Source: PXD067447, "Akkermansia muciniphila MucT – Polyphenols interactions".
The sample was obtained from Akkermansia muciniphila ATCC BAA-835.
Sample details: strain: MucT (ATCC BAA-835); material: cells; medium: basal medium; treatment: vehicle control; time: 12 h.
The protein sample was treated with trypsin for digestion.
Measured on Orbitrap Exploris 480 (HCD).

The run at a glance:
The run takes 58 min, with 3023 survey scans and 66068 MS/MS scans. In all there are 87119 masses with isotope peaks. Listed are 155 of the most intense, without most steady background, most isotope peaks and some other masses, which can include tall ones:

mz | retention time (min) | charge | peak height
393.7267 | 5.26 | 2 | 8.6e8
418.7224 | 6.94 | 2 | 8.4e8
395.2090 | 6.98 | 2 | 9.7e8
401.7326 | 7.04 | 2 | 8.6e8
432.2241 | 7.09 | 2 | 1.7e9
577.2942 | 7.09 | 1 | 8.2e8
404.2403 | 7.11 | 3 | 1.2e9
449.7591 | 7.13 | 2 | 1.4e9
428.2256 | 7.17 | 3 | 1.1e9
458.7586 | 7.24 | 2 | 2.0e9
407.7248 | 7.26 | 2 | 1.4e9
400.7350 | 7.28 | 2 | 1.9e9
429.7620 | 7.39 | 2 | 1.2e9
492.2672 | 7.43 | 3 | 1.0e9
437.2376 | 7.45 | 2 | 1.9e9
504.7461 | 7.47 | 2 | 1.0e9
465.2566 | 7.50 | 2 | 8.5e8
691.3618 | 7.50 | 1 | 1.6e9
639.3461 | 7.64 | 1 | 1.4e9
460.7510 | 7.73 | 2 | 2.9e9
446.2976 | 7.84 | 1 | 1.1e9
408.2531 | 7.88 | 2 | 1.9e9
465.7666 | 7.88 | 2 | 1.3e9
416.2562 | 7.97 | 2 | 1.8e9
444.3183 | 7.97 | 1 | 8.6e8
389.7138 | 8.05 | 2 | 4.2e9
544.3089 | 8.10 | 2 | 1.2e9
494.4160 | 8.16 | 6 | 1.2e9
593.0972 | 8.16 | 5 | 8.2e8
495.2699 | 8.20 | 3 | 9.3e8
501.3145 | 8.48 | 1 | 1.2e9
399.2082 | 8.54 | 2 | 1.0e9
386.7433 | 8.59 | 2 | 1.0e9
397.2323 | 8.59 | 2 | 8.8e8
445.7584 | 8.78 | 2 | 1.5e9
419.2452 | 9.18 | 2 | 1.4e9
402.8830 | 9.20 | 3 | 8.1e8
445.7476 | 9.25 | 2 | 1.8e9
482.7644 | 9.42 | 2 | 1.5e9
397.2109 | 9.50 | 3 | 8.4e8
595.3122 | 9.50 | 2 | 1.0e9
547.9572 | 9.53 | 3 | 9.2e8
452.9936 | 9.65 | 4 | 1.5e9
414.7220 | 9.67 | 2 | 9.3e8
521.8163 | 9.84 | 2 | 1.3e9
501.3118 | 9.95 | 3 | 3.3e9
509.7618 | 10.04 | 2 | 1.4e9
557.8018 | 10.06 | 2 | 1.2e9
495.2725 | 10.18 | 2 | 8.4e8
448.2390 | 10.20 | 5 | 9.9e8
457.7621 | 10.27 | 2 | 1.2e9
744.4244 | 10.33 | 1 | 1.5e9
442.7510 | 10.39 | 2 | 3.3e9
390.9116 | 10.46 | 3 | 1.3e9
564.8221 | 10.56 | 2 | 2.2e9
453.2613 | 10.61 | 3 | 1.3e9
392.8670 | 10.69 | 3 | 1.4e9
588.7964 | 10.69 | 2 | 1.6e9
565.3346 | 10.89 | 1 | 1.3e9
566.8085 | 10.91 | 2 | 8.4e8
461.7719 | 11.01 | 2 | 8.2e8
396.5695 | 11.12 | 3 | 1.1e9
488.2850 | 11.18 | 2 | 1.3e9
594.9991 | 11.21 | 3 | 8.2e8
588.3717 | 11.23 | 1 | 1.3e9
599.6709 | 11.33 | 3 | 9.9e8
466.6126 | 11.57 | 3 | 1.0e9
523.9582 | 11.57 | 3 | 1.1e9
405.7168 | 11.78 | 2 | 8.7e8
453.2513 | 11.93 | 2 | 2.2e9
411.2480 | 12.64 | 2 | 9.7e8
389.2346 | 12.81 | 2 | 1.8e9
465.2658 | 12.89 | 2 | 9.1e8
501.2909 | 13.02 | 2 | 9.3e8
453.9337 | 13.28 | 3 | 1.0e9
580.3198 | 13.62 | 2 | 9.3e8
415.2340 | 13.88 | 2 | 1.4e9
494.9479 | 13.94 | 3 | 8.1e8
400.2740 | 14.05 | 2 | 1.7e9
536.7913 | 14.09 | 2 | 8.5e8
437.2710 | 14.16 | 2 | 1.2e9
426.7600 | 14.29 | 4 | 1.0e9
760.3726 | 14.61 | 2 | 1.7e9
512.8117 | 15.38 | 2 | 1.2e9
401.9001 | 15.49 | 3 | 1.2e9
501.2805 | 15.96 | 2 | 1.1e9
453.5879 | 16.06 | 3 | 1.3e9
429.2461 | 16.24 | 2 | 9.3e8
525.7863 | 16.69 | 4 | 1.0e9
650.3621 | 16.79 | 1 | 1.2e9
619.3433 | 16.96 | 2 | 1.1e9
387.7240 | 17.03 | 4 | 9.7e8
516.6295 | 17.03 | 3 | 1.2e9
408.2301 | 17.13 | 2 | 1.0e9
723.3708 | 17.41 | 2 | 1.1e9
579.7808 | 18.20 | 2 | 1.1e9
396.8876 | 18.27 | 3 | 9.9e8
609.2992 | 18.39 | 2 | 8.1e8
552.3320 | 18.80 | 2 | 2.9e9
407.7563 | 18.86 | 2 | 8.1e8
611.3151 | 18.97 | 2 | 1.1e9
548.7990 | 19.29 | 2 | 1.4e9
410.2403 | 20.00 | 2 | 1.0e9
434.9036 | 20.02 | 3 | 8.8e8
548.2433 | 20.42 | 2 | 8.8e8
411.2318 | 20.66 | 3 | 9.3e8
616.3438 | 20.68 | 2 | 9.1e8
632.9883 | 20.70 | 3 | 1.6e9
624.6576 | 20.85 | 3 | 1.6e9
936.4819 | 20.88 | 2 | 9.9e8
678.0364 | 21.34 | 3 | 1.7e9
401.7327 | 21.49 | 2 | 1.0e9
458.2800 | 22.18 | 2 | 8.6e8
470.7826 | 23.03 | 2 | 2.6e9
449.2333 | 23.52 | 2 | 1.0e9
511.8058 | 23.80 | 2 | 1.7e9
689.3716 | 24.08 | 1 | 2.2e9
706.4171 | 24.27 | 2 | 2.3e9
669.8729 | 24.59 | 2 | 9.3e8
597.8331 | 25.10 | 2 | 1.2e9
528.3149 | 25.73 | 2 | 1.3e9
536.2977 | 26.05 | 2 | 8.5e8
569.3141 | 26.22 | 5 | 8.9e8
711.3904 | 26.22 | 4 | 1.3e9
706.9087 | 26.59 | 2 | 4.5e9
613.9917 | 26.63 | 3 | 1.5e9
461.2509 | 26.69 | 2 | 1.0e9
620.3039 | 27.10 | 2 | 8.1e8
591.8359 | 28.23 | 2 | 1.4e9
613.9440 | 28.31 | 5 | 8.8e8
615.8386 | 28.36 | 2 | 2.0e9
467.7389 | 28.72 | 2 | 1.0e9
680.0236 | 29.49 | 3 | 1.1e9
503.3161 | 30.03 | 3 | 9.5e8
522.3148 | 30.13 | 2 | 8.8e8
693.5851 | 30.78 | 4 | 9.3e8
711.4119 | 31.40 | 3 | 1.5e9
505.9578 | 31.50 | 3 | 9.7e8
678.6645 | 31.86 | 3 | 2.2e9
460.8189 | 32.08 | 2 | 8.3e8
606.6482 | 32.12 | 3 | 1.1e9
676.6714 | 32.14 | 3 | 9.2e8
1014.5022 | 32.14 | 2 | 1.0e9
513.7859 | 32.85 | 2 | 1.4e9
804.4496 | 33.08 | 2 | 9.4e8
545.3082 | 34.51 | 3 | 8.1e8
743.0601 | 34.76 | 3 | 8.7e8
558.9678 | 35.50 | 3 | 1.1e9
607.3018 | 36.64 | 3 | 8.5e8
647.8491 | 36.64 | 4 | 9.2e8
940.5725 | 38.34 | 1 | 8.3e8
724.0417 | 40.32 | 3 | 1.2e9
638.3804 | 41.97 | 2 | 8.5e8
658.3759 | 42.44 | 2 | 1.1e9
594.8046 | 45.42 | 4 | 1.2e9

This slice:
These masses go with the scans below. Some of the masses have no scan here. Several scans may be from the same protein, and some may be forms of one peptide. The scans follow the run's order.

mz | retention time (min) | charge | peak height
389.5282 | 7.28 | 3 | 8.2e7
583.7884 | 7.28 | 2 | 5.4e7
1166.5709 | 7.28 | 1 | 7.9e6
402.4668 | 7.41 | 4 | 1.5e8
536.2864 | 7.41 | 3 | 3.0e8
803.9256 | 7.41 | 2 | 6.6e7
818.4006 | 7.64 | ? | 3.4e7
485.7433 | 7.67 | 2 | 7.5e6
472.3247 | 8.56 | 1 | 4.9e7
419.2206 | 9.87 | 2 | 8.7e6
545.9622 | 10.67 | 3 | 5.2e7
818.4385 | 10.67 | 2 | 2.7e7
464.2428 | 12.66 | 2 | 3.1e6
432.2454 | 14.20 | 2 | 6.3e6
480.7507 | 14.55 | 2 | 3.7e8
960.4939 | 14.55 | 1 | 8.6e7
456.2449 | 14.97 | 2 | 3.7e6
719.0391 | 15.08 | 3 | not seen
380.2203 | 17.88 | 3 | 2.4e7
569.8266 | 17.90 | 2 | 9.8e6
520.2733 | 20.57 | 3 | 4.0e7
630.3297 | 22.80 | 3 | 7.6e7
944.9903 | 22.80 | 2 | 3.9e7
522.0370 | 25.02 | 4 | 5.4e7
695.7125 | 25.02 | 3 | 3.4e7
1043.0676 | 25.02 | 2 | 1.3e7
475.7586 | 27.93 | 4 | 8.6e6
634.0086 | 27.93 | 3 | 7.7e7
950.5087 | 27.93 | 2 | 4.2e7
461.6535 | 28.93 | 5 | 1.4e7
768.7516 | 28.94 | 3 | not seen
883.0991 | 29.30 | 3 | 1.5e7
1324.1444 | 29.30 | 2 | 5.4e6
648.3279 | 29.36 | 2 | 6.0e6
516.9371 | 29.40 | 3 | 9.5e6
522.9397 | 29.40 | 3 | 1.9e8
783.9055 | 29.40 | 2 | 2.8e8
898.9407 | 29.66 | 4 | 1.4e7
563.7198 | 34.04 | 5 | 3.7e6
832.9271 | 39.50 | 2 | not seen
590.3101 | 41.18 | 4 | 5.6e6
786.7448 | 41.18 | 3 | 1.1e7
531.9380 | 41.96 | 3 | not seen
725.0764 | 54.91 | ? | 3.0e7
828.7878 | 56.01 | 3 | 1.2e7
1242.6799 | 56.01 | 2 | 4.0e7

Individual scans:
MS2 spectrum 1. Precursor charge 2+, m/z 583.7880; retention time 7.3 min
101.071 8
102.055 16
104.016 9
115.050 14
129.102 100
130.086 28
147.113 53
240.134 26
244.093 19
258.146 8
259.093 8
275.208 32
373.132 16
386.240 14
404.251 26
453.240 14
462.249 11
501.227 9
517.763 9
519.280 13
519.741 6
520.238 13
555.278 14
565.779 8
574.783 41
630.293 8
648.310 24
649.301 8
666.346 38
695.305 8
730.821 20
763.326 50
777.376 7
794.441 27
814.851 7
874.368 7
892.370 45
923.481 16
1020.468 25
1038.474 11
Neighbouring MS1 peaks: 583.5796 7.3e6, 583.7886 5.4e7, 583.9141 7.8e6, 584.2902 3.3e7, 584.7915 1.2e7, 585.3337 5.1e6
Plausible peptides: {"GGEEKFDEKK": "99%"}
Source protein: Peptidyl-prolyl cis-trans isomerase (Amuc_1282, B2URM2)
Annotated peaks: E immonium (102.055); b(2) (115.050); y(1)-H2O (129.102); y(1)-NH3 (130.086); y(1) (147.113); internal EK-H2O (240.134); b(3) (244.093); internal EK (258.146); internal EE (259.093); y(2) (275.208); b(4) (373.132); y(3)-H2O (386.240); y(3) (404.251); y(7)-H2O++ (453.240); y(7)++ (462.249); b(5) (501.227); y(8)-H2O++ (517.763); y(4) (519.280); internal EKFD (520.238); y(9)++ (555.278); precursor-H2O++ (574.783); b(6)-H2O (630.293); y(5) (666.346); b(7) (763.326); y(6) (794.441); b(8) (892.370); y(7) (923.481); b(9) (1020.468)

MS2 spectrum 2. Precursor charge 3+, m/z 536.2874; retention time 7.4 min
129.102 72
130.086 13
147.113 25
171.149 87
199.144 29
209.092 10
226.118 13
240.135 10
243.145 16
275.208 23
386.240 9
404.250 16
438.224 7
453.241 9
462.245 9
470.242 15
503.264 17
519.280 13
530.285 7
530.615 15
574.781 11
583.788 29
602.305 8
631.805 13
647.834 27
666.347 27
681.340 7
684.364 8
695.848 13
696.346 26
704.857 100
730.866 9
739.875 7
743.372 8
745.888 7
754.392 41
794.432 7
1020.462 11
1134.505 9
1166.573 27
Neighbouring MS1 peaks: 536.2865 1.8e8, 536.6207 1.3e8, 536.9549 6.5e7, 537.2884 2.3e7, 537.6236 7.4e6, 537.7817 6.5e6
Compared with scan 1, the neutral mass is about 440.28 Da heavier. Shared peaks include that scan's y(1), y(2), y(3), y(4), y(5) and y(7)++. Moved by the same mass: scan 1's b(3) to 684.364 (b(7) here).
Plausible peptides: {"VVNKGGEEKFDEKK": "99%"}
Source protein: Peptidyl-prolyl cis-trans isomerase (Amuc_1282, B2URM2)
Annotated peaks: y(1)-H2O (129.102); y(1)-NH3 (130.086); y(1) (147.113); a(2) (171.149); b(2) (199.144); internal NK (243.145); y(2) (275.208); y(3)-H2O (386.240); y(3) (404.250); y(7)-H2O++ (453.241); y(7)++ (462.245); y(12)+++ (470.242); y(13)+++ (503.264); y(4) (519.280); precursor-H2O+++ (530.285); precursor-NH3+++ (530.615); y(10)-H2O++ (574.781); y(10)++ (583.788); b(11)++ (602.305); y(11)++ (647.834); y(5) (666.347); b(7) (684.364); y(12)-H2O++ (695.848); y(12)-NH3++ (696.346); y(12)++ (704.857); b(13)++ (730.866); y(13)++ (754.392); y(10) (1166.573)

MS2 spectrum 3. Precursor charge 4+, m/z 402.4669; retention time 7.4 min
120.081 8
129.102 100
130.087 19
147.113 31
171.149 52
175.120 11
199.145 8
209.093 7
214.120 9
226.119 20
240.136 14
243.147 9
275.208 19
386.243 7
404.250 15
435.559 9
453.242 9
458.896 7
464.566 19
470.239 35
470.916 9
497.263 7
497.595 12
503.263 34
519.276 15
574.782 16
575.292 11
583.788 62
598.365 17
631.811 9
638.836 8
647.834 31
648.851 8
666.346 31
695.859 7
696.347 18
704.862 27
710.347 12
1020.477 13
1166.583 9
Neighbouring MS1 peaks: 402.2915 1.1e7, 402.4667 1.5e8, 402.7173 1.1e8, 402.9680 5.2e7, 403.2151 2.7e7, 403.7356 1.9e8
Same neutral mass as scan 2, at another charge and at about the same time. The peaks in common include that scan's y(3), y(4), y(5), y(10)++, y(11)++, y(12)++, y(12)+++ and y(13)+++.
Plausible peptides: {"VVNKGGEEKFDEKK": "99%"}
Source protein: Peptidyl-prolyl cis-trans isomerase (Amuc_1282, B2URM2)
Annotated peaks: F immonium (120.081); y(1)-H2O (129.102); y(1)-NH3 (130.087); y(1) (147.113); a(2) (171.149); b(2) (199.145); internal VN (214.120); internal NK (243.147); y(2) (275.208); y(3)-H2O (386.243); y(3) (404.250); y(7)-H2O++ (453.242); y(12)+++ (470.239); y(13)+++ (503.263); y(4) (519.276); y(10)-H2O++ (574.782); y(10)++ (583.788); y(11)-H2O++ (638.836); y(11)++ (647.834); y(5) (666.346); y(12)-H2O++ (695.859); y(12)-NH3++ (696.347); y(12)++ (704.862)

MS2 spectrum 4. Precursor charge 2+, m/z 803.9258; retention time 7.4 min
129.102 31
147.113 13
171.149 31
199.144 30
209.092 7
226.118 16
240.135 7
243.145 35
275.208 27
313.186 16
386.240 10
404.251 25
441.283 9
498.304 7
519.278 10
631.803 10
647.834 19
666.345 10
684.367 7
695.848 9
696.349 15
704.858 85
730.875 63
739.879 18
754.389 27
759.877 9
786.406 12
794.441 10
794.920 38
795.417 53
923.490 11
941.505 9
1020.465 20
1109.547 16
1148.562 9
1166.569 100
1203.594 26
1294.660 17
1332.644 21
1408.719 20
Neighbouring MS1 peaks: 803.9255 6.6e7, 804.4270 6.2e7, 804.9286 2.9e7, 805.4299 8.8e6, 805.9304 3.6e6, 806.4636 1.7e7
The same neutral mass as scan 3, at another charge and at about the same time. Recurring here: that scan's b(2), y(1), y(2), y(3), y(4), y(5), y(11)++ and y(12)++.
Plausible peptides: {"VVNKGGEEKFDEKK": "99%"}
Source protein: Peptidyl-prolyl cis-trans isomerase (Amuc_1282, B2URM2)
Annotated peaks: y(1)-H2O (129.102); y(1) (147.113); a(2) (171.149); b(2) (199.144); internal NK (243.145); y(2) (275.208); b(3) (313.186); y(3)-H2O (386.240); y(3) (404.251); b(4) (441.283); b(5) (498.304); y(4) (519.278); y(11)++ (647.834); y(5) (666.345); b(7) (684.367); y(12)-H2O++ (695.848); y(12)-NH3++ (696.349); y(12)++ (704.858); b(13)++ (730.875); y(13)++ (754.389); y(6) (794.441); precursor-H2O++ (794.920); precursor-NH3++ (795.417); y(7) (923.490); b(9) (941.505); y(9) (1109.547); y(10)-H2O (1148.562); y(10) (1166.569); b(11) (1203.594); y(11) (1294.660); b(12) (1332.644); y(12) (1408.719)

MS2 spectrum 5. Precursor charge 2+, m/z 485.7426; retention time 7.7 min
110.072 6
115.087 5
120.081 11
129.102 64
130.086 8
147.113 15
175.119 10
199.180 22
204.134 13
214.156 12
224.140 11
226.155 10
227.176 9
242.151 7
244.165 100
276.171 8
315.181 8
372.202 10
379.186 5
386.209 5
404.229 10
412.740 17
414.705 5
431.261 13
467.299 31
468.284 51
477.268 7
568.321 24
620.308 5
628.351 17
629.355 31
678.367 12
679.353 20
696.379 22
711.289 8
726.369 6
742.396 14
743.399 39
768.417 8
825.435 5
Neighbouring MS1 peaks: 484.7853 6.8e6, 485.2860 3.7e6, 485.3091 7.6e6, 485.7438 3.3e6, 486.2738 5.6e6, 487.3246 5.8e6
Plausible peptides: {"AAAHCQELK": "90%"}
Source protein: LAO/AO transport system ATPase (Amuc_2020, B2UP59)
Annotated peaks: H immonium (110.072); a(2) (115.087); y(1)-H2O (129.102); y(1)-NH3 (130.086); y(1) (147.113); y(6)++ (379.186); y(7)++ (414.705); y(5) (620.308); b(7) (711.289)

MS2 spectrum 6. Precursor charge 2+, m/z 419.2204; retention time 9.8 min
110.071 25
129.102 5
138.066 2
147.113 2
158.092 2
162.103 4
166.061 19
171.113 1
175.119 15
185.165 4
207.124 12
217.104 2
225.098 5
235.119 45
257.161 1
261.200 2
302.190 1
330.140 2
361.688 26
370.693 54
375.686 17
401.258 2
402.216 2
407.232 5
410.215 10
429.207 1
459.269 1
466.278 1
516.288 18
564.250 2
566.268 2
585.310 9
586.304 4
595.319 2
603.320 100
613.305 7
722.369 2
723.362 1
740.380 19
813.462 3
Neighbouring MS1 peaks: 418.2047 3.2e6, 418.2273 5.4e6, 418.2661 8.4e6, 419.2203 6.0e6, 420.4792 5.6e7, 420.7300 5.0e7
Plausible peptides: {"PHSGNAVR": "99%"}
Source protein: LAO/AO transport system ATPase (Amuc_2020, B2UP59)
Annotated peaks: H immonium (110.071); y(1)-NH3 (158.092); internal AV (171.113); y(1) (175.119); a(2) (207.124); internal HS (225.098); b(2) (235.119); y(2)-NH3 (257.161); internal SGNA (330.140); y(7)-H2O++ (361.688); y(7)++ (370.693); precursor-H2O++ (410.215); y(4) (459.269); y(5) (516.288); b(6) (564.250); y(6)-H2O (585.310); y(6) (603.320); y(7)-H2O (722.369); y(7) (740.380)

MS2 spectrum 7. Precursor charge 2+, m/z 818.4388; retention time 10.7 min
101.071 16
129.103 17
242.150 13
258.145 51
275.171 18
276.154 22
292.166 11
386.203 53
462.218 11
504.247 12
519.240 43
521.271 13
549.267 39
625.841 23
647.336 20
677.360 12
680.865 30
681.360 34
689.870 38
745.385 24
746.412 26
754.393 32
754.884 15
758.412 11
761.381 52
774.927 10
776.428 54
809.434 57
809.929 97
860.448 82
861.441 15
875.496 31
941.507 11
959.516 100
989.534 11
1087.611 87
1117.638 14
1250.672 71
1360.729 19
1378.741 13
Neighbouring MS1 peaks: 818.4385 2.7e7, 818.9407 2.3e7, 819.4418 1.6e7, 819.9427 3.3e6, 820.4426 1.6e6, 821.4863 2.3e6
Plausible peptides: {"SGLQYKVVNKGGEEK": "99%"}
Source protein: Peptidyl-prolyl cis-trans isomerase (Amuc_1282, B2URM2)
Annotated peaks: Q immonium (101.071); y(1)-H2O (129.103); internal LQ (242.150); b(3) (258.145); y(2) (276.154); internal YK (292.166); b(4) (386.203); y(4) (462.218); y(5) (519.240); a(5) (521.271); b(5) (549.267); y(11)++ (625.841); y(6) (647.336); b(6) (677.360); b(13)++ (680.865); y(12)-NH3++ (681.360); y(12)++ (689.870); b(14)++ (745.385); y(13)++ (746.412); b(7)-H2O (758.412); y(7) (761.381); y(14)++ (774.927); b(7) (776.428); precursor-H2O++ (809.434); precursor-NH3++ (809.929); y(8) (860.448); b(8) (875.496); y(9)-H2O (941.507); y(9) (959.516); b(9) (989.534); y(10) (1087.611); b(10) (1117.638); y(11) (1250.672); b(13) (1360.729); y(12) (1378.741)

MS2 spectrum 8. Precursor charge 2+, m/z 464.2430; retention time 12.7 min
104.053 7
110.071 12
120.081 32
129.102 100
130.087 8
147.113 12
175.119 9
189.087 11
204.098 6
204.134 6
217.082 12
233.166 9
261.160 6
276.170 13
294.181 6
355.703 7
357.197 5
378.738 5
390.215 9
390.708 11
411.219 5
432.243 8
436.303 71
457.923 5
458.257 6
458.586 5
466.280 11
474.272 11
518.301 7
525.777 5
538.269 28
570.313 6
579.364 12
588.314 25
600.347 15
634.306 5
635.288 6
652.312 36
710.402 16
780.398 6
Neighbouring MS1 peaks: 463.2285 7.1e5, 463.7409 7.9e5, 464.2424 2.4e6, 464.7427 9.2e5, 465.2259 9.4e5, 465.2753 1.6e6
Plausible peptides: {"FKNPM(+15.99)FK": "99%"}
Source protein: Peptidyl-prolyl cis-trans isomerase (Amuc_1282, B2URM2)
Annotated peaks: M immonium (104.053); F immonium (120.081); y(1)-H2O (129.102); y(1)-NH3 (130.087); y(1) (147.113); b(2) (276.170); y(2) (294.181); b(3) (390.215); y(6)++ (390.708); precursor-CH4SO++ (432.243); y(4)-CH4SO (474.272); y(4) (538.269); y(5)-CH4SO (588.314); b(5) (634.306); y(5)-NH3 (635.288); y(5) (652.312)

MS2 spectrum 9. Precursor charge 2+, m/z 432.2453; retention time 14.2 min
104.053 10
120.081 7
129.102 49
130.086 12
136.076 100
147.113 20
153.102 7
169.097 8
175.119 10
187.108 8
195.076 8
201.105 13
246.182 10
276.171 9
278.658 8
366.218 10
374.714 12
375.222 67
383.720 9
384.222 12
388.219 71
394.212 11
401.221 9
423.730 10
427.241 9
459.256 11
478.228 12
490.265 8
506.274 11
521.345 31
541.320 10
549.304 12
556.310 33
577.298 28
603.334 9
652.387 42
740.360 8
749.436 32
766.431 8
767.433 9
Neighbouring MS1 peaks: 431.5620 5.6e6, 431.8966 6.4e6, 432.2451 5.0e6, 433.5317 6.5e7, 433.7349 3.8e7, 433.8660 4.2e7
Plausible peptides: {"NPMFKVK": "99%"}
Source protein: Peptidyl-prolyl cis-trans isomerase (Amuc_1282, B2URM2)
Annotated peaks: M immonium (104.053); F immonium (120.081); y(1)-H2O (129.102); y(1)-NH3 (130.086); y(1) (147.113); b(2)-NH3 (195.076); y(2) (246.182); y(6)++ (375.222); precursor-NH3++ (423.730); y(4) (521.345); internal PMFKV (603.334); y(5) (652.387); y(6) (749.436)
Further peaks fit a co-eluting peptide: KYADVYPAPGSK (3+, m/z 432.56): y(4) (388.219); y(5) (459.256); b(4) (478.228); y(6) (556.310); b(5) (577.298); b(6) (740.360)

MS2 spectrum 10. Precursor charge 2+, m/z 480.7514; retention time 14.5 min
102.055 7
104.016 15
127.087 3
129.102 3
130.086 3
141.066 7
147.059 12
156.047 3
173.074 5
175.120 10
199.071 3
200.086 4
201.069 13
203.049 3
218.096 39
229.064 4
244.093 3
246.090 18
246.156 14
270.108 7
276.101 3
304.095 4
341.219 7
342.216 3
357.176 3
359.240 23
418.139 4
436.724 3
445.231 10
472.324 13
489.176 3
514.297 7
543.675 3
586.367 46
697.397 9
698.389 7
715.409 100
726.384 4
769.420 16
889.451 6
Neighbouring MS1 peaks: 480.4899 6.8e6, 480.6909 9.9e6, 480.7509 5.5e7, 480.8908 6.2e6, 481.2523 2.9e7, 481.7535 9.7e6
Plausible peptides: {"QMDNILAR": "99%"}
Source protein: DNA-binding protein (CXT95_01160, A0AAX0WRK6)
Annotated peaks: y(1) (175.120); y(2) (246.156); internal NIL (341.219); y(3)-NH3 (342.216); y(3) (359.240); y(4) (472.324); b(4) (489.176); y(5) (586.367)

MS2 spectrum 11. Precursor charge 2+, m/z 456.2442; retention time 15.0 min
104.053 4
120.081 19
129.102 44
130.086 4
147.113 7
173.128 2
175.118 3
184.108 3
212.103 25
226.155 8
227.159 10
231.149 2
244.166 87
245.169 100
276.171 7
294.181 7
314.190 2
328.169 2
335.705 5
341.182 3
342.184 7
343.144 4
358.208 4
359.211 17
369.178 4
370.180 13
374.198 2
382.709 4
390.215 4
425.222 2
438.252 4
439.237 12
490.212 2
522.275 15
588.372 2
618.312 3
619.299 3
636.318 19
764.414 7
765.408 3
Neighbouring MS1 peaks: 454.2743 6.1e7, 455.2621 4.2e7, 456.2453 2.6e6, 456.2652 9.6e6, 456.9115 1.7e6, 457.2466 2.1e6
Relative to scan 8, the neutral mass is about 16.00 Da lighter. Recurring here: that scan's b(2), b(3), y(1) and y(2). Moved by the same mass, divided by the ion's charge: that scan's b(5) to 618.312, y(4) to 522.275, y(5) to 636.318, y(6)++ to 382.709.
Plausible peptides: {"FKNPMFK": "99%"}
Source protein: Peptidyl-prolyl cis-trans isomerase (Amuc_1282, B2URM2)
Annotated peaks: M immonium (104.053); F immonium (120.081); y(1)-H2O (129.102); y(1)-NH3 (130.086); y(1) (147.113); b(2) (276.171); y(2) (294.181); internal NPM (343.144); y(6)-NH3++ (374.198); y(6)++ (382.709); b(3) (390.215); y(3) (425.222); internal NPMF (490.212); y(4) (522.275); b(5) (618.312); y(5) (636.318); y(6) (764.414)

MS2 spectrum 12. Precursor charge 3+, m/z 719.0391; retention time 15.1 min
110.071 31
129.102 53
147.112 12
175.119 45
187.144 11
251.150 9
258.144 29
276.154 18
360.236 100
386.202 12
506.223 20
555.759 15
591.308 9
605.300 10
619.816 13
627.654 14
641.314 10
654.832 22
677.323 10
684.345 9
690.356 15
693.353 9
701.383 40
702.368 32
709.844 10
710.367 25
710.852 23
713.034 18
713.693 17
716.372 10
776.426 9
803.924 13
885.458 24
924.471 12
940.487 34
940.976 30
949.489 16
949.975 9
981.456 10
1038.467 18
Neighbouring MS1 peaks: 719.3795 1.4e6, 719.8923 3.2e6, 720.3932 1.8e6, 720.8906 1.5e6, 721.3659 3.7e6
Compared with scan 7, the neutral mass is about 519.23 Da heavier. Recurring here: scan 7's b(3), b(4), b(7) and y(2). Moved by the same mass, divided by the ion's charge: that scan's b(13)++ to 940.487 (b(17)++ here), y(4) to 981.456 (y(8) here), y(5) to 1038.467 (y(9) here), y(11)++ to 885.458 (y(15)++ here), y(12)++ to 949.489 (y(16)++ here).
Plausible peptides: {"SGLQYKVVNKGGEEKFDEK": "90%"}
Source protein: Peptidyl-prolyl cis-trans isomerase (Amuc_1282, B2URM2)
Annotated peaks: y(1)-H2O (129.102); y(1) (147.112); b(3) (258.144); y(2) (276.154); b(4) (386.202); precursor-H2O+++ (713.034); b(7) (776.426); y(14)++ (803.924); y(15)++ (885.458); b(17)++ (940.487); y(16)-NH3++ (940.976); y(16)++ (949.489); y(8) (981.456); y(9) (1038.467)

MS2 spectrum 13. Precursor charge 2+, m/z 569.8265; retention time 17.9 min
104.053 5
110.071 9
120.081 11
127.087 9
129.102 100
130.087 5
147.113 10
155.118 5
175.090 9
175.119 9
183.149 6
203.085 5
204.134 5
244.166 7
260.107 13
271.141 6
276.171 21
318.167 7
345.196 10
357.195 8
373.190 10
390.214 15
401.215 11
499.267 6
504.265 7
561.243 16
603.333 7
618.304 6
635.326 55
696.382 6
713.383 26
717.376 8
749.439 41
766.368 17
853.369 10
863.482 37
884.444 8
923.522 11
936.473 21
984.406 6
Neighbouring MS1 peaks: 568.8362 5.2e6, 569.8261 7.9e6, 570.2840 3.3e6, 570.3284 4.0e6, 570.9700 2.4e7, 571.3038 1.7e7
Relative to scan 11, the neutral mass is about 227.16 Da heavier. Shared peaks include that scan's b(2), b(3), b(5) and y(1). Shifted by that mass: scan 11's y(4) to 749.439 (y(6) here), y(5) to 863.482 (y(7) here).
Plausible peptides: {"FKNPMFKVK": "99%"}
Source protein: Peptidyl-prolyl cis-trans isomerase (Amuc_1282, B2URM2)
Annotated peaks: M immonium (104.053); F immonium (120.081); y(1)-H2O (129.102); y(1)-NH3 (130.087); y(1) (147.113); b(2) (276.171); b(3)-NH3 (373.190); b(3) (390.214); internal PMFK (504.265); internal PMFKV (603.333); b(5) (618.304); y(6) (749.439); y(7) (863.482)

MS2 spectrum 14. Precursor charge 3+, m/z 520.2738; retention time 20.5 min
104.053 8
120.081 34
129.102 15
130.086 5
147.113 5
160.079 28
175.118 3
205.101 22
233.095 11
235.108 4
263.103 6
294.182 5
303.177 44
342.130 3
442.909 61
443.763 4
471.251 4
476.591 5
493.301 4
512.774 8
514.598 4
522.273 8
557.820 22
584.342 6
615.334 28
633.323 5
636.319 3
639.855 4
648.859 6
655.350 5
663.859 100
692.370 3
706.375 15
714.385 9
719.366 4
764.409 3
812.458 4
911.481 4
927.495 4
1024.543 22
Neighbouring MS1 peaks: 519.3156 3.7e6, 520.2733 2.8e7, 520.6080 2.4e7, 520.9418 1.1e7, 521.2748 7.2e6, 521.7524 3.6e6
Against scan 11, the neutral mass is about 647.33 Da heavier. The peaks in common include scan 11's y(1), y(2), y(4), y(5) and y(6). Moved by the same mass, divided by the ion's charge: that scan's y(6)++ to 706.375 (y(11)++ here).
Plausible peptides: {"FDEKKFKNPMFK": "99%"}
Source protein: Peptidyl-prolyl cis-trans isomerase (Amuc_1282, B2URM2)
Annotated peaks: M immonium (104.053); F immonium (120.081); y(1)-H2O (129.102); y(1)-NH3 (130.086); y(1) (147.113); a(2) (235.108); b(2) (263.103); y(2) (294.182); y(11)+++ (471.251); precursor-NH3+++ (514.598); y(4) (522.273); y(9)++ (584.342); b(10)++ (633.323); y(5) (636.319); y(10)-H2O++ (639.855); y(10)++ (648.859); y(11)++ (706.375); y(6) (764.409); y(7) (911.481)

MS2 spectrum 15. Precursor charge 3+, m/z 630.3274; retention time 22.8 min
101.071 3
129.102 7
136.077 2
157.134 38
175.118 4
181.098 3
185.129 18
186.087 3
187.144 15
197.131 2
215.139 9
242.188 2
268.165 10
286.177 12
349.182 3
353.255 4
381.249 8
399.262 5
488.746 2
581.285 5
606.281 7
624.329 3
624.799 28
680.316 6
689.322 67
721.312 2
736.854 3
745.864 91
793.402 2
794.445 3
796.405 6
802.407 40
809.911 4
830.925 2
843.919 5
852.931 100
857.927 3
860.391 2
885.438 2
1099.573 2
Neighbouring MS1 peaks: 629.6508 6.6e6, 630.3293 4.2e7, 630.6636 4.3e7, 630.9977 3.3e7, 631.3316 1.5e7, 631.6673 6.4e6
Plausible peptides: {"AITLIESNAVRDQESSR": "99%"}
Source protein: LAO/AO transport system ATPase (Amuc_2020, B2UP59)
Annotated peaks: Q immonium (101.071); a(2) (157.134); y(1) (175.118); b(2) (185.129); internal NA (186.087); internal IT-CO (187.144); internal IT-H2O (197.131); internal IT (215.139); b(3)-H2O (268.165); b(3) (286.177); y(3) (349.182); b(4)-H2O (381.249); b(4) (399.262); y(8)++ (488.746); y(10)++ (581.285); y(5) (606.281); precursor-H2O+++ (624.329); y(11)++ (624.799); y(12)-H2O++ (680.316); y(12)++ (689.322); y(6) (721.312); y(13)-H2O++ (736.854); y(13)++ (745.864); y(14)-H2O++ (793.402); y(14)++ (802.407); y(15)-H2O++ (843.919); y(15)++ (852.931); b(16)++ (857.927); y(7)-NH3 (860.391)

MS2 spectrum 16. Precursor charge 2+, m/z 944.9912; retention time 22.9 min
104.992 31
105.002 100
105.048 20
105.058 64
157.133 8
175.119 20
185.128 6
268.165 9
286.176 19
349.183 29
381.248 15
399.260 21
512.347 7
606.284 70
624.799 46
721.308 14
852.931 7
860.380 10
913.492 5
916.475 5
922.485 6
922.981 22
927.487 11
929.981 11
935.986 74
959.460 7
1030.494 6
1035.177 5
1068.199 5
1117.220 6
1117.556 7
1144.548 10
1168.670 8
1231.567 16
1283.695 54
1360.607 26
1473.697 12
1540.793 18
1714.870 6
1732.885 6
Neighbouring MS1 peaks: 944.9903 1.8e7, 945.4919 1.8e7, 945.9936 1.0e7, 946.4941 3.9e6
Same neutral mass as scan 15, in a different charge state and at about the same time. Recurring here: scan 15's b(3), b(4), y(1), y(3), y(5), y(6), y(11)++ and y(15)++.
Plausible peptides: {"AITLIESNAVRDQESSR": "99%"}
Source protein: LAO/AO transport system ATPase (Amuc_2020, B2UP59)
Annotated peaks: a(2) (157.133); y(1) (175.119); b(2) (185.128); b(3)-H2O (268.165); b(3) (286.176); y(3) (349.183); b(4)-H2O (381.248); b(4) (399.260); b(5) (512.347); y(5) (606.284); y(11)++ (624.799); y(6) (721.308); y(15)++ (852.931); y(7)-NH3 (860.380); b(9) (913.492); precursor-H2O++ (935.986); y(8)-NH3 (959.460); y(9)-NH3 (1030.494); b(11) (1168.670); y(11)-NH3 (1231.567); b(12) (1283.695); y(12)-NH3 (1360.607); y(13)-NH3 (1473.697); b(14) (1540.793); b(16) (1714.870)

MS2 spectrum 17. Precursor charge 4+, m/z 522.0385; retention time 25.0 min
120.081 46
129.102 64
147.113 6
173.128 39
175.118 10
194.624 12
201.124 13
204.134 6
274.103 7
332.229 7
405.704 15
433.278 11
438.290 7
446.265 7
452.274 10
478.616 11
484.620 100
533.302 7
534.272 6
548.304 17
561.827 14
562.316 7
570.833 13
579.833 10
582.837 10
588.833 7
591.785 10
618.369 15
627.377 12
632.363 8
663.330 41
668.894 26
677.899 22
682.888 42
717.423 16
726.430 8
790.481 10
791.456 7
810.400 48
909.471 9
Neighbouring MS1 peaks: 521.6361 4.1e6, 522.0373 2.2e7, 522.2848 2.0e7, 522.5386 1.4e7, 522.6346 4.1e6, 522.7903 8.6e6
Plausible peptides: {"VKYKGTLLDGTVFDDTKGK": "99%"}
Source protein: Peptidyl-prolyl cis-trans isomerase (Amuc_1282, B2URM2)
Annotated peaks: F immonium (120.081); y(1)-H2O (129.102); y(1) (147.113); y(2) (204.134); internal DGT (274.103); y(3) (332.229); y(7)++ (405.704); y(4) (433.278); y(10)++ (534.272); y(5) (548.304); b(11)-H2O++ (579.833); b(11)++ (588.833); y(11)++ (591.785); y(6) (663.330); b(7) (790.481); y(7) (810.400); y(8) (909.471)

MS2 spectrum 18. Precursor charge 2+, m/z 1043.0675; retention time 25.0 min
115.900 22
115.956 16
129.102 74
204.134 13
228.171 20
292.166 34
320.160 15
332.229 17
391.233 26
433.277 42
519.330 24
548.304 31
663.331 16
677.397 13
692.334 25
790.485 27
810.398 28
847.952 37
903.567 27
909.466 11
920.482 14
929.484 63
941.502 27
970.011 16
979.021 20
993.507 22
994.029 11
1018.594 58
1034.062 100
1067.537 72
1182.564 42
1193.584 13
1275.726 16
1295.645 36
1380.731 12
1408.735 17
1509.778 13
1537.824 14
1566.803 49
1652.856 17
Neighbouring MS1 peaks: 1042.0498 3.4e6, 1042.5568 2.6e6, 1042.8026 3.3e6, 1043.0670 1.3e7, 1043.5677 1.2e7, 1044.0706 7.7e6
Same neutral mass as scan 17, in a different charge state and at about the same time. Shared peaks include that scan's b(7), y(2), y(3), y(4), y(5), y(6), y(7) and y(8).
Plausible peptides: {"VKYKGTLLDGTVFDDTKGK": "98%"}
Source protein: Peptidyl-prolyl cis-trans isomerase (Amuc_1282, B2URM2)
Annotated peaks: y(1)-H2O (129.102); y(2) (204.134); b(2) (228.171); internal KY (292.166); y(3) (332.229); b(3) (391.233); y(4) (433.277); b(4) (519.330); y(5) (548.304); y(6) (663.331); b(6) (677.397); b(7) (790.485); y(7) (810.398); y(16)++ (847.952); b(8) (903.567); y(8) (909.466); y(17)-H2O++ (920.482); y(17)++ (929.484); b(17)++ (941.502); b(18)++ (970.011); b(9) (1018.594); precursor-H2O++ (1034.062); y(10) (1067.537); y(11) (1182.564); b(12) (1275.726); y(12) (1295.645); y(13) (1408.735); y(14) (1509.778); b(14) (1537.824); y(15) (1566.803); b(15) (1652.856)

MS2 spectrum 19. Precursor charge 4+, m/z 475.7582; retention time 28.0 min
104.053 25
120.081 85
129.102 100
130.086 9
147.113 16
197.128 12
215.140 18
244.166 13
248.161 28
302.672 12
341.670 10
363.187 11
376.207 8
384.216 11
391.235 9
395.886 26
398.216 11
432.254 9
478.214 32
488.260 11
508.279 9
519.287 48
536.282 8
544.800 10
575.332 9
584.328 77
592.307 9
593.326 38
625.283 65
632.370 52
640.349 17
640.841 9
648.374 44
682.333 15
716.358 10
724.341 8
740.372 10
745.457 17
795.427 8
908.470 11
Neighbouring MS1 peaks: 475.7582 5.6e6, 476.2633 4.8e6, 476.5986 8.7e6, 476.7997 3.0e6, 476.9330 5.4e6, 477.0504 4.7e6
Compared with scan 18, the neutral mass is about 185.12 Da lighter. Shared peaks include scan 18's b(3). Shifted by that mass: scan 18's y(3) to 147.113 (y(1) here), y(4) to 248.161 (y(2) here), y(5) to 363.187 (y(3) here), y(6) to 478.214 (y(4) here), y(7) to 625.283 (y(5) here).
Plausible peptides: {"VKYKGTLLDGTVFDDTK": "90%"}
Source protein: Peptidyl-prolyl cis-trans isomerase (Amuc_1282, B2URM2)
Annotated peaks: F immonium (120.081); y(1)-H2O (129.102); y(1)-NH3 (130.086); y(1) (147.113); y(2) (248.161); y(3) (363.187); b(3) (391.235); y(4) (478.214); y(5) (625.283)

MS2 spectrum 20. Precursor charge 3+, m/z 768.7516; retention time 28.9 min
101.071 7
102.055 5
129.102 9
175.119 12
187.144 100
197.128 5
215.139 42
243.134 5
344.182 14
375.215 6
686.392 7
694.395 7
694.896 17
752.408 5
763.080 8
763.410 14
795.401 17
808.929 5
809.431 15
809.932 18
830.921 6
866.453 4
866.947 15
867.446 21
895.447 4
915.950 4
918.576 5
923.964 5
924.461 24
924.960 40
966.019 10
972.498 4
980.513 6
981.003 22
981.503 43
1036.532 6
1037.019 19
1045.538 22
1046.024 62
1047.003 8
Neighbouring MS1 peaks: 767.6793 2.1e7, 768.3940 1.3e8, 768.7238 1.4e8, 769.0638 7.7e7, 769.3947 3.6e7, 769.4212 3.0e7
Plausible peptides: {"FARPHRPSVEELAQGVLAGNR": "60%"}
Source protein: LAO/AO transport system ATPase (Amuc_2020, B2UP59), if the peptide is right
Annotated peaks: Q immonium (101.071); E immonium (102.055); y(1) (175.119); b(3) (375.215); y(7) (686.392); precursor-NH3+++ (763.080); precursor-NH3+++ 13C (763.410); b(14)++ (809.932)

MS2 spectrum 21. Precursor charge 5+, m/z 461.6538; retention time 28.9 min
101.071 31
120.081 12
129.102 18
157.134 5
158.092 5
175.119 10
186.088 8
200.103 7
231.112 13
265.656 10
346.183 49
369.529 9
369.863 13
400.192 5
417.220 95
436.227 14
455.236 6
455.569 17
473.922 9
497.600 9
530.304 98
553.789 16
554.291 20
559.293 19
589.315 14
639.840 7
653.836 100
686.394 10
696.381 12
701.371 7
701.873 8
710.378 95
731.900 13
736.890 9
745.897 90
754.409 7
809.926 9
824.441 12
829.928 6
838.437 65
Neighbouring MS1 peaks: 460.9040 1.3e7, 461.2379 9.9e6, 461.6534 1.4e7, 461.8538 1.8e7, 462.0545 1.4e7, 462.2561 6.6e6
Plausible peptides: {"FARPHRPSVEELAQGVLAGNR": "99%"}
Source protein: LAO/AO transport system ATPase (Amuc_2020, B2UP59)
Annotated peaks: Q immonium (101.071); F immonium (120.081); y(1)-NH3 (158.092); y(1) (175.119); internal QG (186.088); internal AQ (200.103); y(5)++ (265.656); y(3) (346.183); y(4)-NH3 (400.192); y(4) (417.220); b(11)+++ (436.227); b(4)-NH3 (455.236); b(12)+++ (473.922); b(13)+++ (497.600); y(5) (530.304); b(15)+++ (559.293); b(10)++ (589.315); b(11)++ (653.836); y(7) (686.394); b(12)-H2O++ (701.371); b(12)-H2O++ 13C (701.873); b(12)++ (710.378); b(13)-H2O++ (736.890); b(13)++ (745.897); b(14)++ (809.926); b(15)-NH3++ (829.928); b(15)++ (838.437)

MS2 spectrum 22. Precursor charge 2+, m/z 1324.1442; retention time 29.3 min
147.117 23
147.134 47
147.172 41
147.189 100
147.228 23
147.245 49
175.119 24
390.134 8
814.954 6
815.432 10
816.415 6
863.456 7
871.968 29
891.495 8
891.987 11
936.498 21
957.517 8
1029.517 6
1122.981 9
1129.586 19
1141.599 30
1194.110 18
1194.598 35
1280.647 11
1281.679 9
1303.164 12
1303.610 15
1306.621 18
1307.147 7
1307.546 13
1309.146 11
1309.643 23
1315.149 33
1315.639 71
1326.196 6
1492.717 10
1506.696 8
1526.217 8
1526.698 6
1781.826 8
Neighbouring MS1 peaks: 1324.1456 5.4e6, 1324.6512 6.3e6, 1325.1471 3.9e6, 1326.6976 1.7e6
Plausible peptides: {"MEELSGEENAFIRPSPSGGSLGGVAR": "90%"}
Source protein: LAO/AO transport system ATPase (Amuc_2020, B2UP59)
Annotated peaks: y(1) (175.119); b(3) (390.134); y(17)++ (814.954); y(18)-NH3++ (863.456); y(18)++ (871.968); y(19)++ (936.498); y(11) (957.517); y(21)++ (1029.517); y(23)++ (1129.586); y(13) (1141.599); y(24)++ (1194.110); precursor-H2O++ (1315.149); precursor-NH3++ (1315.639); b(13) (1506.696)

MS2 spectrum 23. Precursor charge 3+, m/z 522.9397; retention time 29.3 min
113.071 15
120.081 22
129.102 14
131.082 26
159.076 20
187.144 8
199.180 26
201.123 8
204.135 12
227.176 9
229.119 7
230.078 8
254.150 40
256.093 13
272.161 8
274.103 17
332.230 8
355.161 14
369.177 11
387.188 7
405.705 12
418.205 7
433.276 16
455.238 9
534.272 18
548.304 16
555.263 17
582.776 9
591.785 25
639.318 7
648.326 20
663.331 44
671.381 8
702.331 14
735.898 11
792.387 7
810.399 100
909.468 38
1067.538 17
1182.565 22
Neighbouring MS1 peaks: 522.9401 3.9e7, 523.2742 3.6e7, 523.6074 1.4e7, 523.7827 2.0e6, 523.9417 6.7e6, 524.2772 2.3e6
Against scan 18, the neutral mass is about 518.32 Da lighter. The peaks in common include that scan's y(3), y(4), y(5), y(6), y(7), y(8), y(10) and y(11). Moved by the same mass: that scan's b(6) to 159.076 (b(2) here), b(7) to 272.161 (b(3) here).
Plausible peptides: {"GTLLDGTVFDDTKGK": "99%"}
Source protein: Peptidyl-prolyl cis-trans isomerase (Amuc_1282, B2URM2)
Annotated peaks: F immonium (120.081); y(1)-H2O (129.102); a(2) (131.082); b(2) (159.076); internal LL-CO (199.180); internal TV (201.123); y(2) (204.135); internal LL (227.176); internal LD (229.119); b(3)-H2O (254.150); internal DGT-H2O (256.093); b(3) (272.161); internal DGT (274.103); y(3) (332.230); internal LDGT (387.188); y(7)++ (405.705); y(4) (433.276); y(8)++ (455.238); y(10)++ (534.272); y(5) (548.304); y(11)-H2O++ (582.776); y(11)++ (591.785); y(12)-H2O++ (639.318); y(12)++ (648.326); y(6) (663.331); b(14)-NH3++ (702.331); y(7)-H2O (792.387); y(7) (810.399); y(8) (909.468); y(10) (1067.538); y(11) (1182.565)

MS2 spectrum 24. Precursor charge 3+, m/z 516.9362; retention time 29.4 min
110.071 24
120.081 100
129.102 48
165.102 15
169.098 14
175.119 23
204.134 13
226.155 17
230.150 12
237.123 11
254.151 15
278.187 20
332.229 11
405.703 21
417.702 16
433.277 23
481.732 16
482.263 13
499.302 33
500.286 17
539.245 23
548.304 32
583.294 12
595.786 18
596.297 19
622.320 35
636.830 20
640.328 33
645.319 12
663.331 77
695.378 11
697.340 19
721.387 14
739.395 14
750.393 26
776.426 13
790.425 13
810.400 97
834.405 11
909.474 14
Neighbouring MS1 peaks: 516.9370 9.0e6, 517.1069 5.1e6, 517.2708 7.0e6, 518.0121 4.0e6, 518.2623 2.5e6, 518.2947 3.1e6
Against scan 23, the neutral mass is about 18.01 Da lighter. The peaks in common include scan 23's y(2), y(3), y(4), y(5), y(6), y(7), y(7)++ and y(8). Shifted by that mass: scan 23's b(3) to 254.151.
Plausible peptides: {"GT(-18.01)LLDGTVFDDTKGK": "70%", "GTLLDGT(-18.01)VFDDTKGK": "10%", "GTLLD(-18.01)GTVFDDTKGK": "5%"}
Localization is not certain.
Source protein: Peptidyl-prolyl cis-trans isomerase (Amuc_1282, B2URM2)
Annotated peaks (top candidate): F immonium (120.081); y(1)-H2O (129.102); y(2) (204.134); a(3) (226.155); internal TK (230.150); b(3) (254.151); y(3) (332.229); y(7)++ (405.703); y(4) (433.277); b(5) (482.263); y(5) (548.304); b(7)-H2O (622.320); b(7) (640.328); y(6)-H2O (645.319); y(6) (663.331); b(8)-H2O (721.387); b(8) (739.395); y(7) (810.400); y(8) (909.474)

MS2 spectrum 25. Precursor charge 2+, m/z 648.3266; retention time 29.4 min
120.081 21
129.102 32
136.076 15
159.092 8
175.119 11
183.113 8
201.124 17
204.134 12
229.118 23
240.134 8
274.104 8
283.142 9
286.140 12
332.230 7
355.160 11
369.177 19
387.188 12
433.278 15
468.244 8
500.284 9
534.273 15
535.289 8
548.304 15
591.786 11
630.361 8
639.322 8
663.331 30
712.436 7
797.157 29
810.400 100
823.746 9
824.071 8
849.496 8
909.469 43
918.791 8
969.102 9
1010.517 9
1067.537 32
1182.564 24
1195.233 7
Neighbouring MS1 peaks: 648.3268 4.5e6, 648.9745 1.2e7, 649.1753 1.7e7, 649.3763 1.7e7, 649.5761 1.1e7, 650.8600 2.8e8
Compared with scan 23, this peptide measures about 271.16 Da lighter. Shared peaks include scan 23's y(5), y(6), y(7), y(8), y(10), y(10)++, y(11) and y(11)++.
Plausible peptides: {"LDGTVFDDTKGK": "99%"}
Source protein: Peptidyl-prolyl cis-trans isomerase (Amuc_1282, B2URM2)
Annotated peaks: F immonium (120.081); y(1)-H2O (129.102); a(2) (201.124); y(2) (204.134); b(2) (229.118); internal DGT (274.104); b(3) (286.140); y(3) (332.230); b(4)-H2O (369.177); b(4) (387.188); y(4) (433.278); b(5)-H2O (468.244); y(10)++ (534.273); y(5) (548.304); y(11)++ (591.786); precursor-H2O++ (639.322); y(6) (663.331); y(7) (810.400); y(8) (909.469); y(9) (1010.517); y(10) (1067.537); y(11) (1182.564)

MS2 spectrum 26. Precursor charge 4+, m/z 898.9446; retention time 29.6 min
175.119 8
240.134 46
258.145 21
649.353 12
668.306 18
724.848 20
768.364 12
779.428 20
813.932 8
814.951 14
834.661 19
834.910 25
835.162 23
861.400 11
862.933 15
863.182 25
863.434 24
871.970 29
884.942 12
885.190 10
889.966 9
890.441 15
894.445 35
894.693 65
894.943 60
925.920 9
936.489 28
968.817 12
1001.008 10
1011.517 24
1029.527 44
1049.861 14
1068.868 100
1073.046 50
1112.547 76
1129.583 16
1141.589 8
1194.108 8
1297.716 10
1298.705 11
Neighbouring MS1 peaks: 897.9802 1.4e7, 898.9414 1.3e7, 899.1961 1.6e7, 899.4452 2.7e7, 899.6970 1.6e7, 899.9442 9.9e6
Against scan 22, this peptide measures about 945.48 Da heavier. Recurring here: that scan's y(1), y(13), y(17)++, y(18)++, y(19)++, y(21)++, y(23)++ and y(24)++.
Plausible peptides: {"GSIMGDKTRMEELSGEENAFIRPSPSGGSLGGVAR": "99%"}
Source protein: LAO/AO transport system ATPase (Amuc_2020, B2UP59)
Annotated peaks: y(1) (175.119); b(3)-H2O (240.134); b(3) (258.145); y(14)++ (649.353); b(12)++ (668.306); b(13)++ (724.848); b(14)++ (768.364); y(16)++ (779.428); y(17)++ (814.951); y(32)++++ (834.661); y(32)++++ 13C (834.910); y(32)++++ 13C2 (835.162); b(16)++ (861.400); y(33)++++ (862.933); y(33)++++ 13C (863.182); y(33)++++ 13C2 (863.434); y(18)++ (871.970); precursor-H2O++++ (894.445); precursor-NH3++++ (894.693); precursor-NH3++++ 13C (894.943); b(17)++ (925.920); y(19)++ (936.489); y(28)+++ (968.817); y(20)++ (1001.008); y(29)+++ (1011.517); y(21)++ (1029.527); y(30)+++ (1049.861); y(31)+++ (1068.868); y(22)++ (1073.046); y(32)+++ (1112.547); y(23)++ (1129.583); y(13) (1141.589); y(24)++ (1194.108); y(14) (1297.716)

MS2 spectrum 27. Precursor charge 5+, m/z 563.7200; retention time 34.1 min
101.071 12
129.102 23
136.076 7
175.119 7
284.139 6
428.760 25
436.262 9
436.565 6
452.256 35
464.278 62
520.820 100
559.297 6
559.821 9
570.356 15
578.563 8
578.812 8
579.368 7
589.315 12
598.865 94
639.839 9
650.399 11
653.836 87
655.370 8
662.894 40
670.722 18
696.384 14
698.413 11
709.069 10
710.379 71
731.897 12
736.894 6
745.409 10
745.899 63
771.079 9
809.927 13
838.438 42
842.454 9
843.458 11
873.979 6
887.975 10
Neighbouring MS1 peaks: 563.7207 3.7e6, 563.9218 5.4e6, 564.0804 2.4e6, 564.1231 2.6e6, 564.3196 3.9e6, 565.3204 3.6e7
Compared with scan 21, the neutral mass is about 510.33 Da heavier. The peaks in common include that scan's b(10)++, b(11)++, b(12)++, b(13)++, b(14)++, b(15)++, b(15)+++ and y(1). Moved by the same mass, divided by the ion's charge: scan 21's y(5)++ to 520.820 (y(10)++ here).
Plausible peptides: {"FARPHRPSVEELAQGVLAGNRALLGR": "90%"}
Source protein: LAO/AO transport system ATPase (Amuc_2020, B2UP59)
Annotated peaks: Q immonium (101.071); y(1) (175.119); y(8)++ (428.760); y(9)++ (464.278); y(10)++ (520.820); b(15)+++ (559.297); y(11)++ (570.356); b(10)++ (589.315); y(12)++ (598.865); b(11)++ (653.836); y(13)++ (662.894); y(14)++ (698.413); b(12)++ (710.379); b(13)-H2O++ (736.894); b(13)++ (745.899); b(14)++ (809.927); b(15)++ (838.438); b(16)++ (887.975)

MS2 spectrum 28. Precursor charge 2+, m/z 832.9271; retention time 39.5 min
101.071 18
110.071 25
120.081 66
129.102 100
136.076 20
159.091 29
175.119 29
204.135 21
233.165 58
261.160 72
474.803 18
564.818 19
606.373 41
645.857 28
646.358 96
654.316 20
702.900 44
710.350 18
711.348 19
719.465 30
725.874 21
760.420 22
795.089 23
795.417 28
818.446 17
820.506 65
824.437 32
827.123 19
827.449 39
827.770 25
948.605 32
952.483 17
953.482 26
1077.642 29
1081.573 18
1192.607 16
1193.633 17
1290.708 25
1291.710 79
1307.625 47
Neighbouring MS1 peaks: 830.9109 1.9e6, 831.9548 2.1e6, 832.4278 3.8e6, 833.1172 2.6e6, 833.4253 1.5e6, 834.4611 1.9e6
Plausible peptides: {"SSFIEAFGTYLC(+71.04)KK": "30%", "PGIGQPGGSHGRPDFGK via the M+1 peak": "15%"}
The evidence is split between these peptides.
Source protein: LAO/AO transport system ATPase (Amuc_2020, B2UP59), if the peptide is right
Annotated peaks (top candidate): F immonium (120.081); y(1)-H2O (129.102); Y immonium (136.076)

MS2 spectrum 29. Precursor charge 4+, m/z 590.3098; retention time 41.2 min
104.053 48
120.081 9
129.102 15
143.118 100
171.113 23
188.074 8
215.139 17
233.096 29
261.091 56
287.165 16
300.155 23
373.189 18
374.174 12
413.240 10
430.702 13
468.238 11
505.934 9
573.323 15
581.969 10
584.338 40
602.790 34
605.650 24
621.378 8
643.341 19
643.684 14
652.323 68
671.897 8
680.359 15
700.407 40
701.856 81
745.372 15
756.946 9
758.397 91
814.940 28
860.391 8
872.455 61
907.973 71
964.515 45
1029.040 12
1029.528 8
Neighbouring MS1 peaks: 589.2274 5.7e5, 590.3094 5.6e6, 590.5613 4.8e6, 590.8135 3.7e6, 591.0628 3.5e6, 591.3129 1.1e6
Plausible peptides: {"GIMELADILVVTKDDGDNRQR": "99%"}
Source protein: LAO/AO transport system ATPase (Amuc_2020, B2UP59)
Annotated peaks: M immonium (104.053); a(2) (143.118); b(2) (171.113); internal ME-CO (233.096); internal ME (261.091); y(4)++ (287.165); internal LAD (300.155); y(6)++ (373.189); internal IME (374.174); internal LADI (413.240); y(7)++ (430.702); y(12)+++ (468.238); y(13)+++ (505.934); y(4) (573.323); y(15)+++ (581.969); y(10)++ (602.790); y(16)+++ (605.650); y(17)+++ (643.341); y(11)++ (652.323); y(12)++ (701.856); y(6) (745.372); y(13)++ (758.397); y(14)++ (814.940); y(7) (860.391); y(15)++ (872.455); y(16)++ (907.973); y(17)++ (964.515); y(18)++ (1029.040)

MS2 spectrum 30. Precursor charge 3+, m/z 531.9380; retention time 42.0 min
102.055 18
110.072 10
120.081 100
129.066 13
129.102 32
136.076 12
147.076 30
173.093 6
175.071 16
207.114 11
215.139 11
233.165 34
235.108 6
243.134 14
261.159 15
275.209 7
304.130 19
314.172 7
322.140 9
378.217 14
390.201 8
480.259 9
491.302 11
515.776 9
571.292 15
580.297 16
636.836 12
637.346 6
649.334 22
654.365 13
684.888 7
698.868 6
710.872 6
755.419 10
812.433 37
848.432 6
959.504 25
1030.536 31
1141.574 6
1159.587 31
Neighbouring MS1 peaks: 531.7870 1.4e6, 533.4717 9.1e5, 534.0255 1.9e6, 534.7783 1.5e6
Plausible peptides: {"SSFIEAFGTYLCKK": "99%"}
Source protein: LAO/AO transport system ATPase (Amuc_2020, B2UP59)
Annotated peaks: E immonium (102.055); F immonium (120.081); y(1)-H2O (129.102); Y immonium (136.076); a(2) (147.076); b(2) (175.071); internal SF-CO (207.114); internal IE-CO (215.139); internal FI-CO (233.165); internal SF (235.108); internal IE (243.134); internal FI (261.159); y(2) (275.209); b(3)-H2O (304.130); internal IEA (314.172); b(3) (322.140); y(3) (378.217); internal FIE (390.201); y(8)++ (480.259); y(4) (491.302); y(9)++ (515.776); y(10)-H2O++ (571.292); y(10)++ (580.297); y(11)++ (636.836); y(5)-NH3 (637.346); y(5) (654.365); y(6) (755.419); y(7) (812.433); y(8) (959.504); y(9) (1030.536); y(10)-H2O (1141.574); y(10) (1159.587)

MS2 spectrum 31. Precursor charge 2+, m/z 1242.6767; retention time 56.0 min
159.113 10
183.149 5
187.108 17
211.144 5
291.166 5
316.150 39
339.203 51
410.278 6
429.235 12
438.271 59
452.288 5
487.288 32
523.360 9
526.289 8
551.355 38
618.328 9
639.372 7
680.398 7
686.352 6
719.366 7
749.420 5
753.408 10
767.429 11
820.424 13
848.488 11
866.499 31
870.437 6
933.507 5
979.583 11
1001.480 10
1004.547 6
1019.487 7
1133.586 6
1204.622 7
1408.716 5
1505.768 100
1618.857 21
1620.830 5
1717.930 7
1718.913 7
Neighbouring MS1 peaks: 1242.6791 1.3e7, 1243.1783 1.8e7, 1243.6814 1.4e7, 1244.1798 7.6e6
Plausible peptides: {"SVELPLQVIPGFAEALTTMPVGSK": "99%"}
Source protein: Peptidyl-prolyl cis-trans isomerase (Amuc_1282, B2URM2)
Annotated peaks: a(2) (159.113); internal LP-CO (183.149); b(2) (187.108); internal LP (211.144); y(3) (291.166); b(3) (316.150); internal PLQ (339.203); b(4) (429.235); internal PLQV (438.271); internal LPLQ (452.288); y(5) (487.288); b(5) (526.289); internal PLQVI (551.355); y(6) (618.328); b(6) (639.372); b(7)-H2O (749.420); b(7) (767.429); y(8) (820.424); b(8)-H2O (848.488); b(8) (866.499); y(9) (933.507); b(9) (979.583); y(10) (1004.547); y(11) (1133.586); y(12) (1204.622); y(14) (1408.716); y(15) (1505.768); y(16) (1618.857); y(17) (1717.930)

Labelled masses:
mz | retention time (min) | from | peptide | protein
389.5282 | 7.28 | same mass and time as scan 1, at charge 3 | GGEEKFDEKK | Peptidyl-prolyl cis-trans isomerase (B2URM2)
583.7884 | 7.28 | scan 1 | GGEEKFDEKK | Peptidyl-prolyl cis-trans isomerase (B2URM2)
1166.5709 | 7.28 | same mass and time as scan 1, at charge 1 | GGEEKFDEKK | Peptidyl-prolyl cis-trans isomerase (B2URM2)
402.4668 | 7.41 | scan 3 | VVNKGGEEKFDEKK | Peptidyl-prolyl cis-trans isomerase (B2URM2)
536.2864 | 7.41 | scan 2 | VVNKGGEEKFDEKK | Peptidyl-prolyl cis-trans isomerase (B2URM2)
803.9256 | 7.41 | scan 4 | VVNKGGEEKFDEKK | Peptidyl-prolyl cis-trans isomerase (B2URM2)
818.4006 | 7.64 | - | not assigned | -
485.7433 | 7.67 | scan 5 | AAAHCQELK | LAO/AO transport system ATPase (B2UP59)
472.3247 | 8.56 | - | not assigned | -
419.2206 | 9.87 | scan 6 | PHSGNAVR | LAO/AO transport system ATPase (B2UP59)
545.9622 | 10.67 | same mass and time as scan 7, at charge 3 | SGLQYKVVNKGGEEK | Peptidyl-prolyl cis-trans isomerase (B2URM2)
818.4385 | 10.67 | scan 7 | SGLQYKVVNKGGEEK | Peptidyl-prolyl cis-trans isomerase (B2URM2)
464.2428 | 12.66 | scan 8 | FKNPM(+15.99)FK | Peptidyl-prolyl cis-trans isomerase (B2URM2)
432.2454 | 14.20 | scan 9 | NPMFKVK | Peptidyl-prolyl cis-trans isomerase (B2URM2)
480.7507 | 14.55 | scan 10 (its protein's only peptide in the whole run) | QMDNILAR | DNA-binding protein (A0AAX0WRK6) (rests on one peptide)
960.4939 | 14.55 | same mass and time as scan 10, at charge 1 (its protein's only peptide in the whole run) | QMDNILAR | DNA-binding protein (A0AAX0WRK6) (rests on one peptide)
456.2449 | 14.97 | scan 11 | FKNPMFK | Peptidyl-prolyl cis-trans isomerase (B2URM2)
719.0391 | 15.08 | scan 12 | SGLQYKVVNKGGEEKFDEK | Peptidyl-prolyl cis-trans isomerase (B2URM2)
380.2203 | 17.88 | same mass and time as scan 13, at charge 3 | FKNPMFKVK | Peptidyl-prolyl cis-trans isomerase (B2URM2)
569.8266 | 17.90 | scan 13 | FKNPMFKVK | Peptidyl-prolyl cis-trans isomerase (B2URM2)
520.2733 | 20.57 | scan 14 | FDEKKFKNPMFK | Peptidyl-prolyl cis-trans isomerase (B2URM2)
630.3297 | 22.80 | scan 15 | AITLIESNAVRDQESSR | LAO/AO transport system ATPase (B2UP59)
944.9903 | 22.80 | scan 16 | AITLIESNAVRDQESSR | LAO/AO transport system ATPase (B2UP59)
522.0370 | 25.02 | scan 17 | VKYKGTLLDGTVFDDTKGK | Peptidyl-prolyl cis-trans isomerase (B2URM2)
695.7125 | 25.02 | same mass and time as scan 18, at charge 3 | VKYKGTLLDGTVFDDTKGK | Peptidyl-prolyl cis-trans isomerase (B2URM2)
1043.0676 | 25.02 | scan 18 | VKYKGTLLDGTVFDDTKGK | Peptidyl-prolyl cis-trans isomerase (B2URM2)
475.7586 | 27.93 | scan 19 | VKYKGTLLDGTVFDDTK | Peptidyl-prolyl cis-trans isomerase (B2URM2)
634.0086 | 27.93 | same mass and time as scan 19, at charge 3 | VKYKGTLLDGTVFDDTK | Peptidyl-prolyl cis-trans isomerase (B2URM2)
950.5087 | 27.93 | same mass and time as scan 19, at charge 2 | VKYKGTLLDGTVFDDTK | Peptidyl-prolyl cis-trans isomerase (B2URM2)
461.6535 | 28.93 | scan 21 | FARPHRPSVEELAQGVLAGNR | LAO/AO transport system ATPase (B2UP59)
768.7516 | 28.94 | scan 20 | FARPHRPSVEELAQGVLAGNR (uncertain) | LAO/AO transport system ATPase (B2UP59), if the peptide is right
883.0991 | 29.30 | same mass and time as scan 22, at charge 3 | MEELSGEENAFIRPSPSGGSLGGVAR | LAO/AO transport system ATPase (B2UP59)
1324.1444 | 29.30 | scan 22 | MEELSGEENAFIRPSPSGGSLGGVAR | LAO/AO transport system ATPase (B2UP59)
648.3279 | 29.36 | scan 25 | LDGTVFDDTKGK | Peptidyl-prolyl cis-trans isomerase (B2URM2)
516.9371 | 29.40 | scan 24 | GT(-18.01)LLDGTVFDDTKGK (site uncertain) | Peptidyl-prolyl cis-trans isomerase (B2URM2)
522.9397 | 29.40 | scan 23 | GTLLDGTVFDDTKGK | Peptidyl-prolyl cis-trans isomerase (B2URM2)
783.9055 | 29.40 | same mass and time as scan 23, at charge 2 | GTLLDGTVFDDTKGK | Peptidyl-prolyl cis-trans isomerase (B2URM2)
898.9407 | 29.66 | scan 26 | GSIMGDKTRMEELSGEENAFIRPSPSGGSLGGVAR | LAO/AO transport system ATPase (B2UP59)
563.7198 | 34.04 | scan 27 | FARPHRPSVEELAQGVLAGNRALLGR | LAO/AO transport system ATPase (B2UP59)
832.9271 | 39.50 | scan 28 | SSFIEAFGTYLC(+71.04)KK (only a guess) | LAO/AO transport system ATPase (B2UP59), if the peptide is right
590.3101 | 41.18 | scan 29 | GIMELADILVVTKDDGDNRQR | LAO/AO transport system ATPase (B2UP59)
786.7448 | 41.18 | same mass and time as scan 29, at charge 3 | GIMELADILVVTKDDGDNRQR | LAO/AO transport system ATPase (B2UP59)
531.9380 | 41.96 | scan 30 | SSFIEAFGTYLCKK | LAO/AO transport system ATPase (B2UP59)
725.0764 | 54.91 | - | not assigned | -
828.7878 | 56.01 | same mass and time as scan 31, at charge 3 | SVELPLQVIPGFAEALTTMPVGSK | Peptidyl-prolyl cis-trans isomerase (B2URM2)
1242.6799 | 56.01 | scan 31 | SVELPLQVIPGFAEALTTMPVGSK | Peptidyl-prolyl cis-trans isomerase (B2URM2)

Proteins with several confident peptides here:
- Scans 1, 2, 3, 4, 7, 8, 9, 11, 12, 13, 14, 17, 18, 19, 23, 24, 25 and 31: 13 peptides of Peptidyl-prolyl cis-trans isomerase (Amuc_1282, B2URM2). These scans cover residues 143-212 of its 277 residues.
- Scans 5, 6, 15, 16, 21, 22, 26, 27, 29 and 30: 9 peptides of LAO/AO transport system ATPase (Amuc_2020, B2UP59). These scans cover residues 6-48, 56-63, 75-88, 106-140 and 196-225 of its 339 residues. Scans 20 and 28 may belong here too.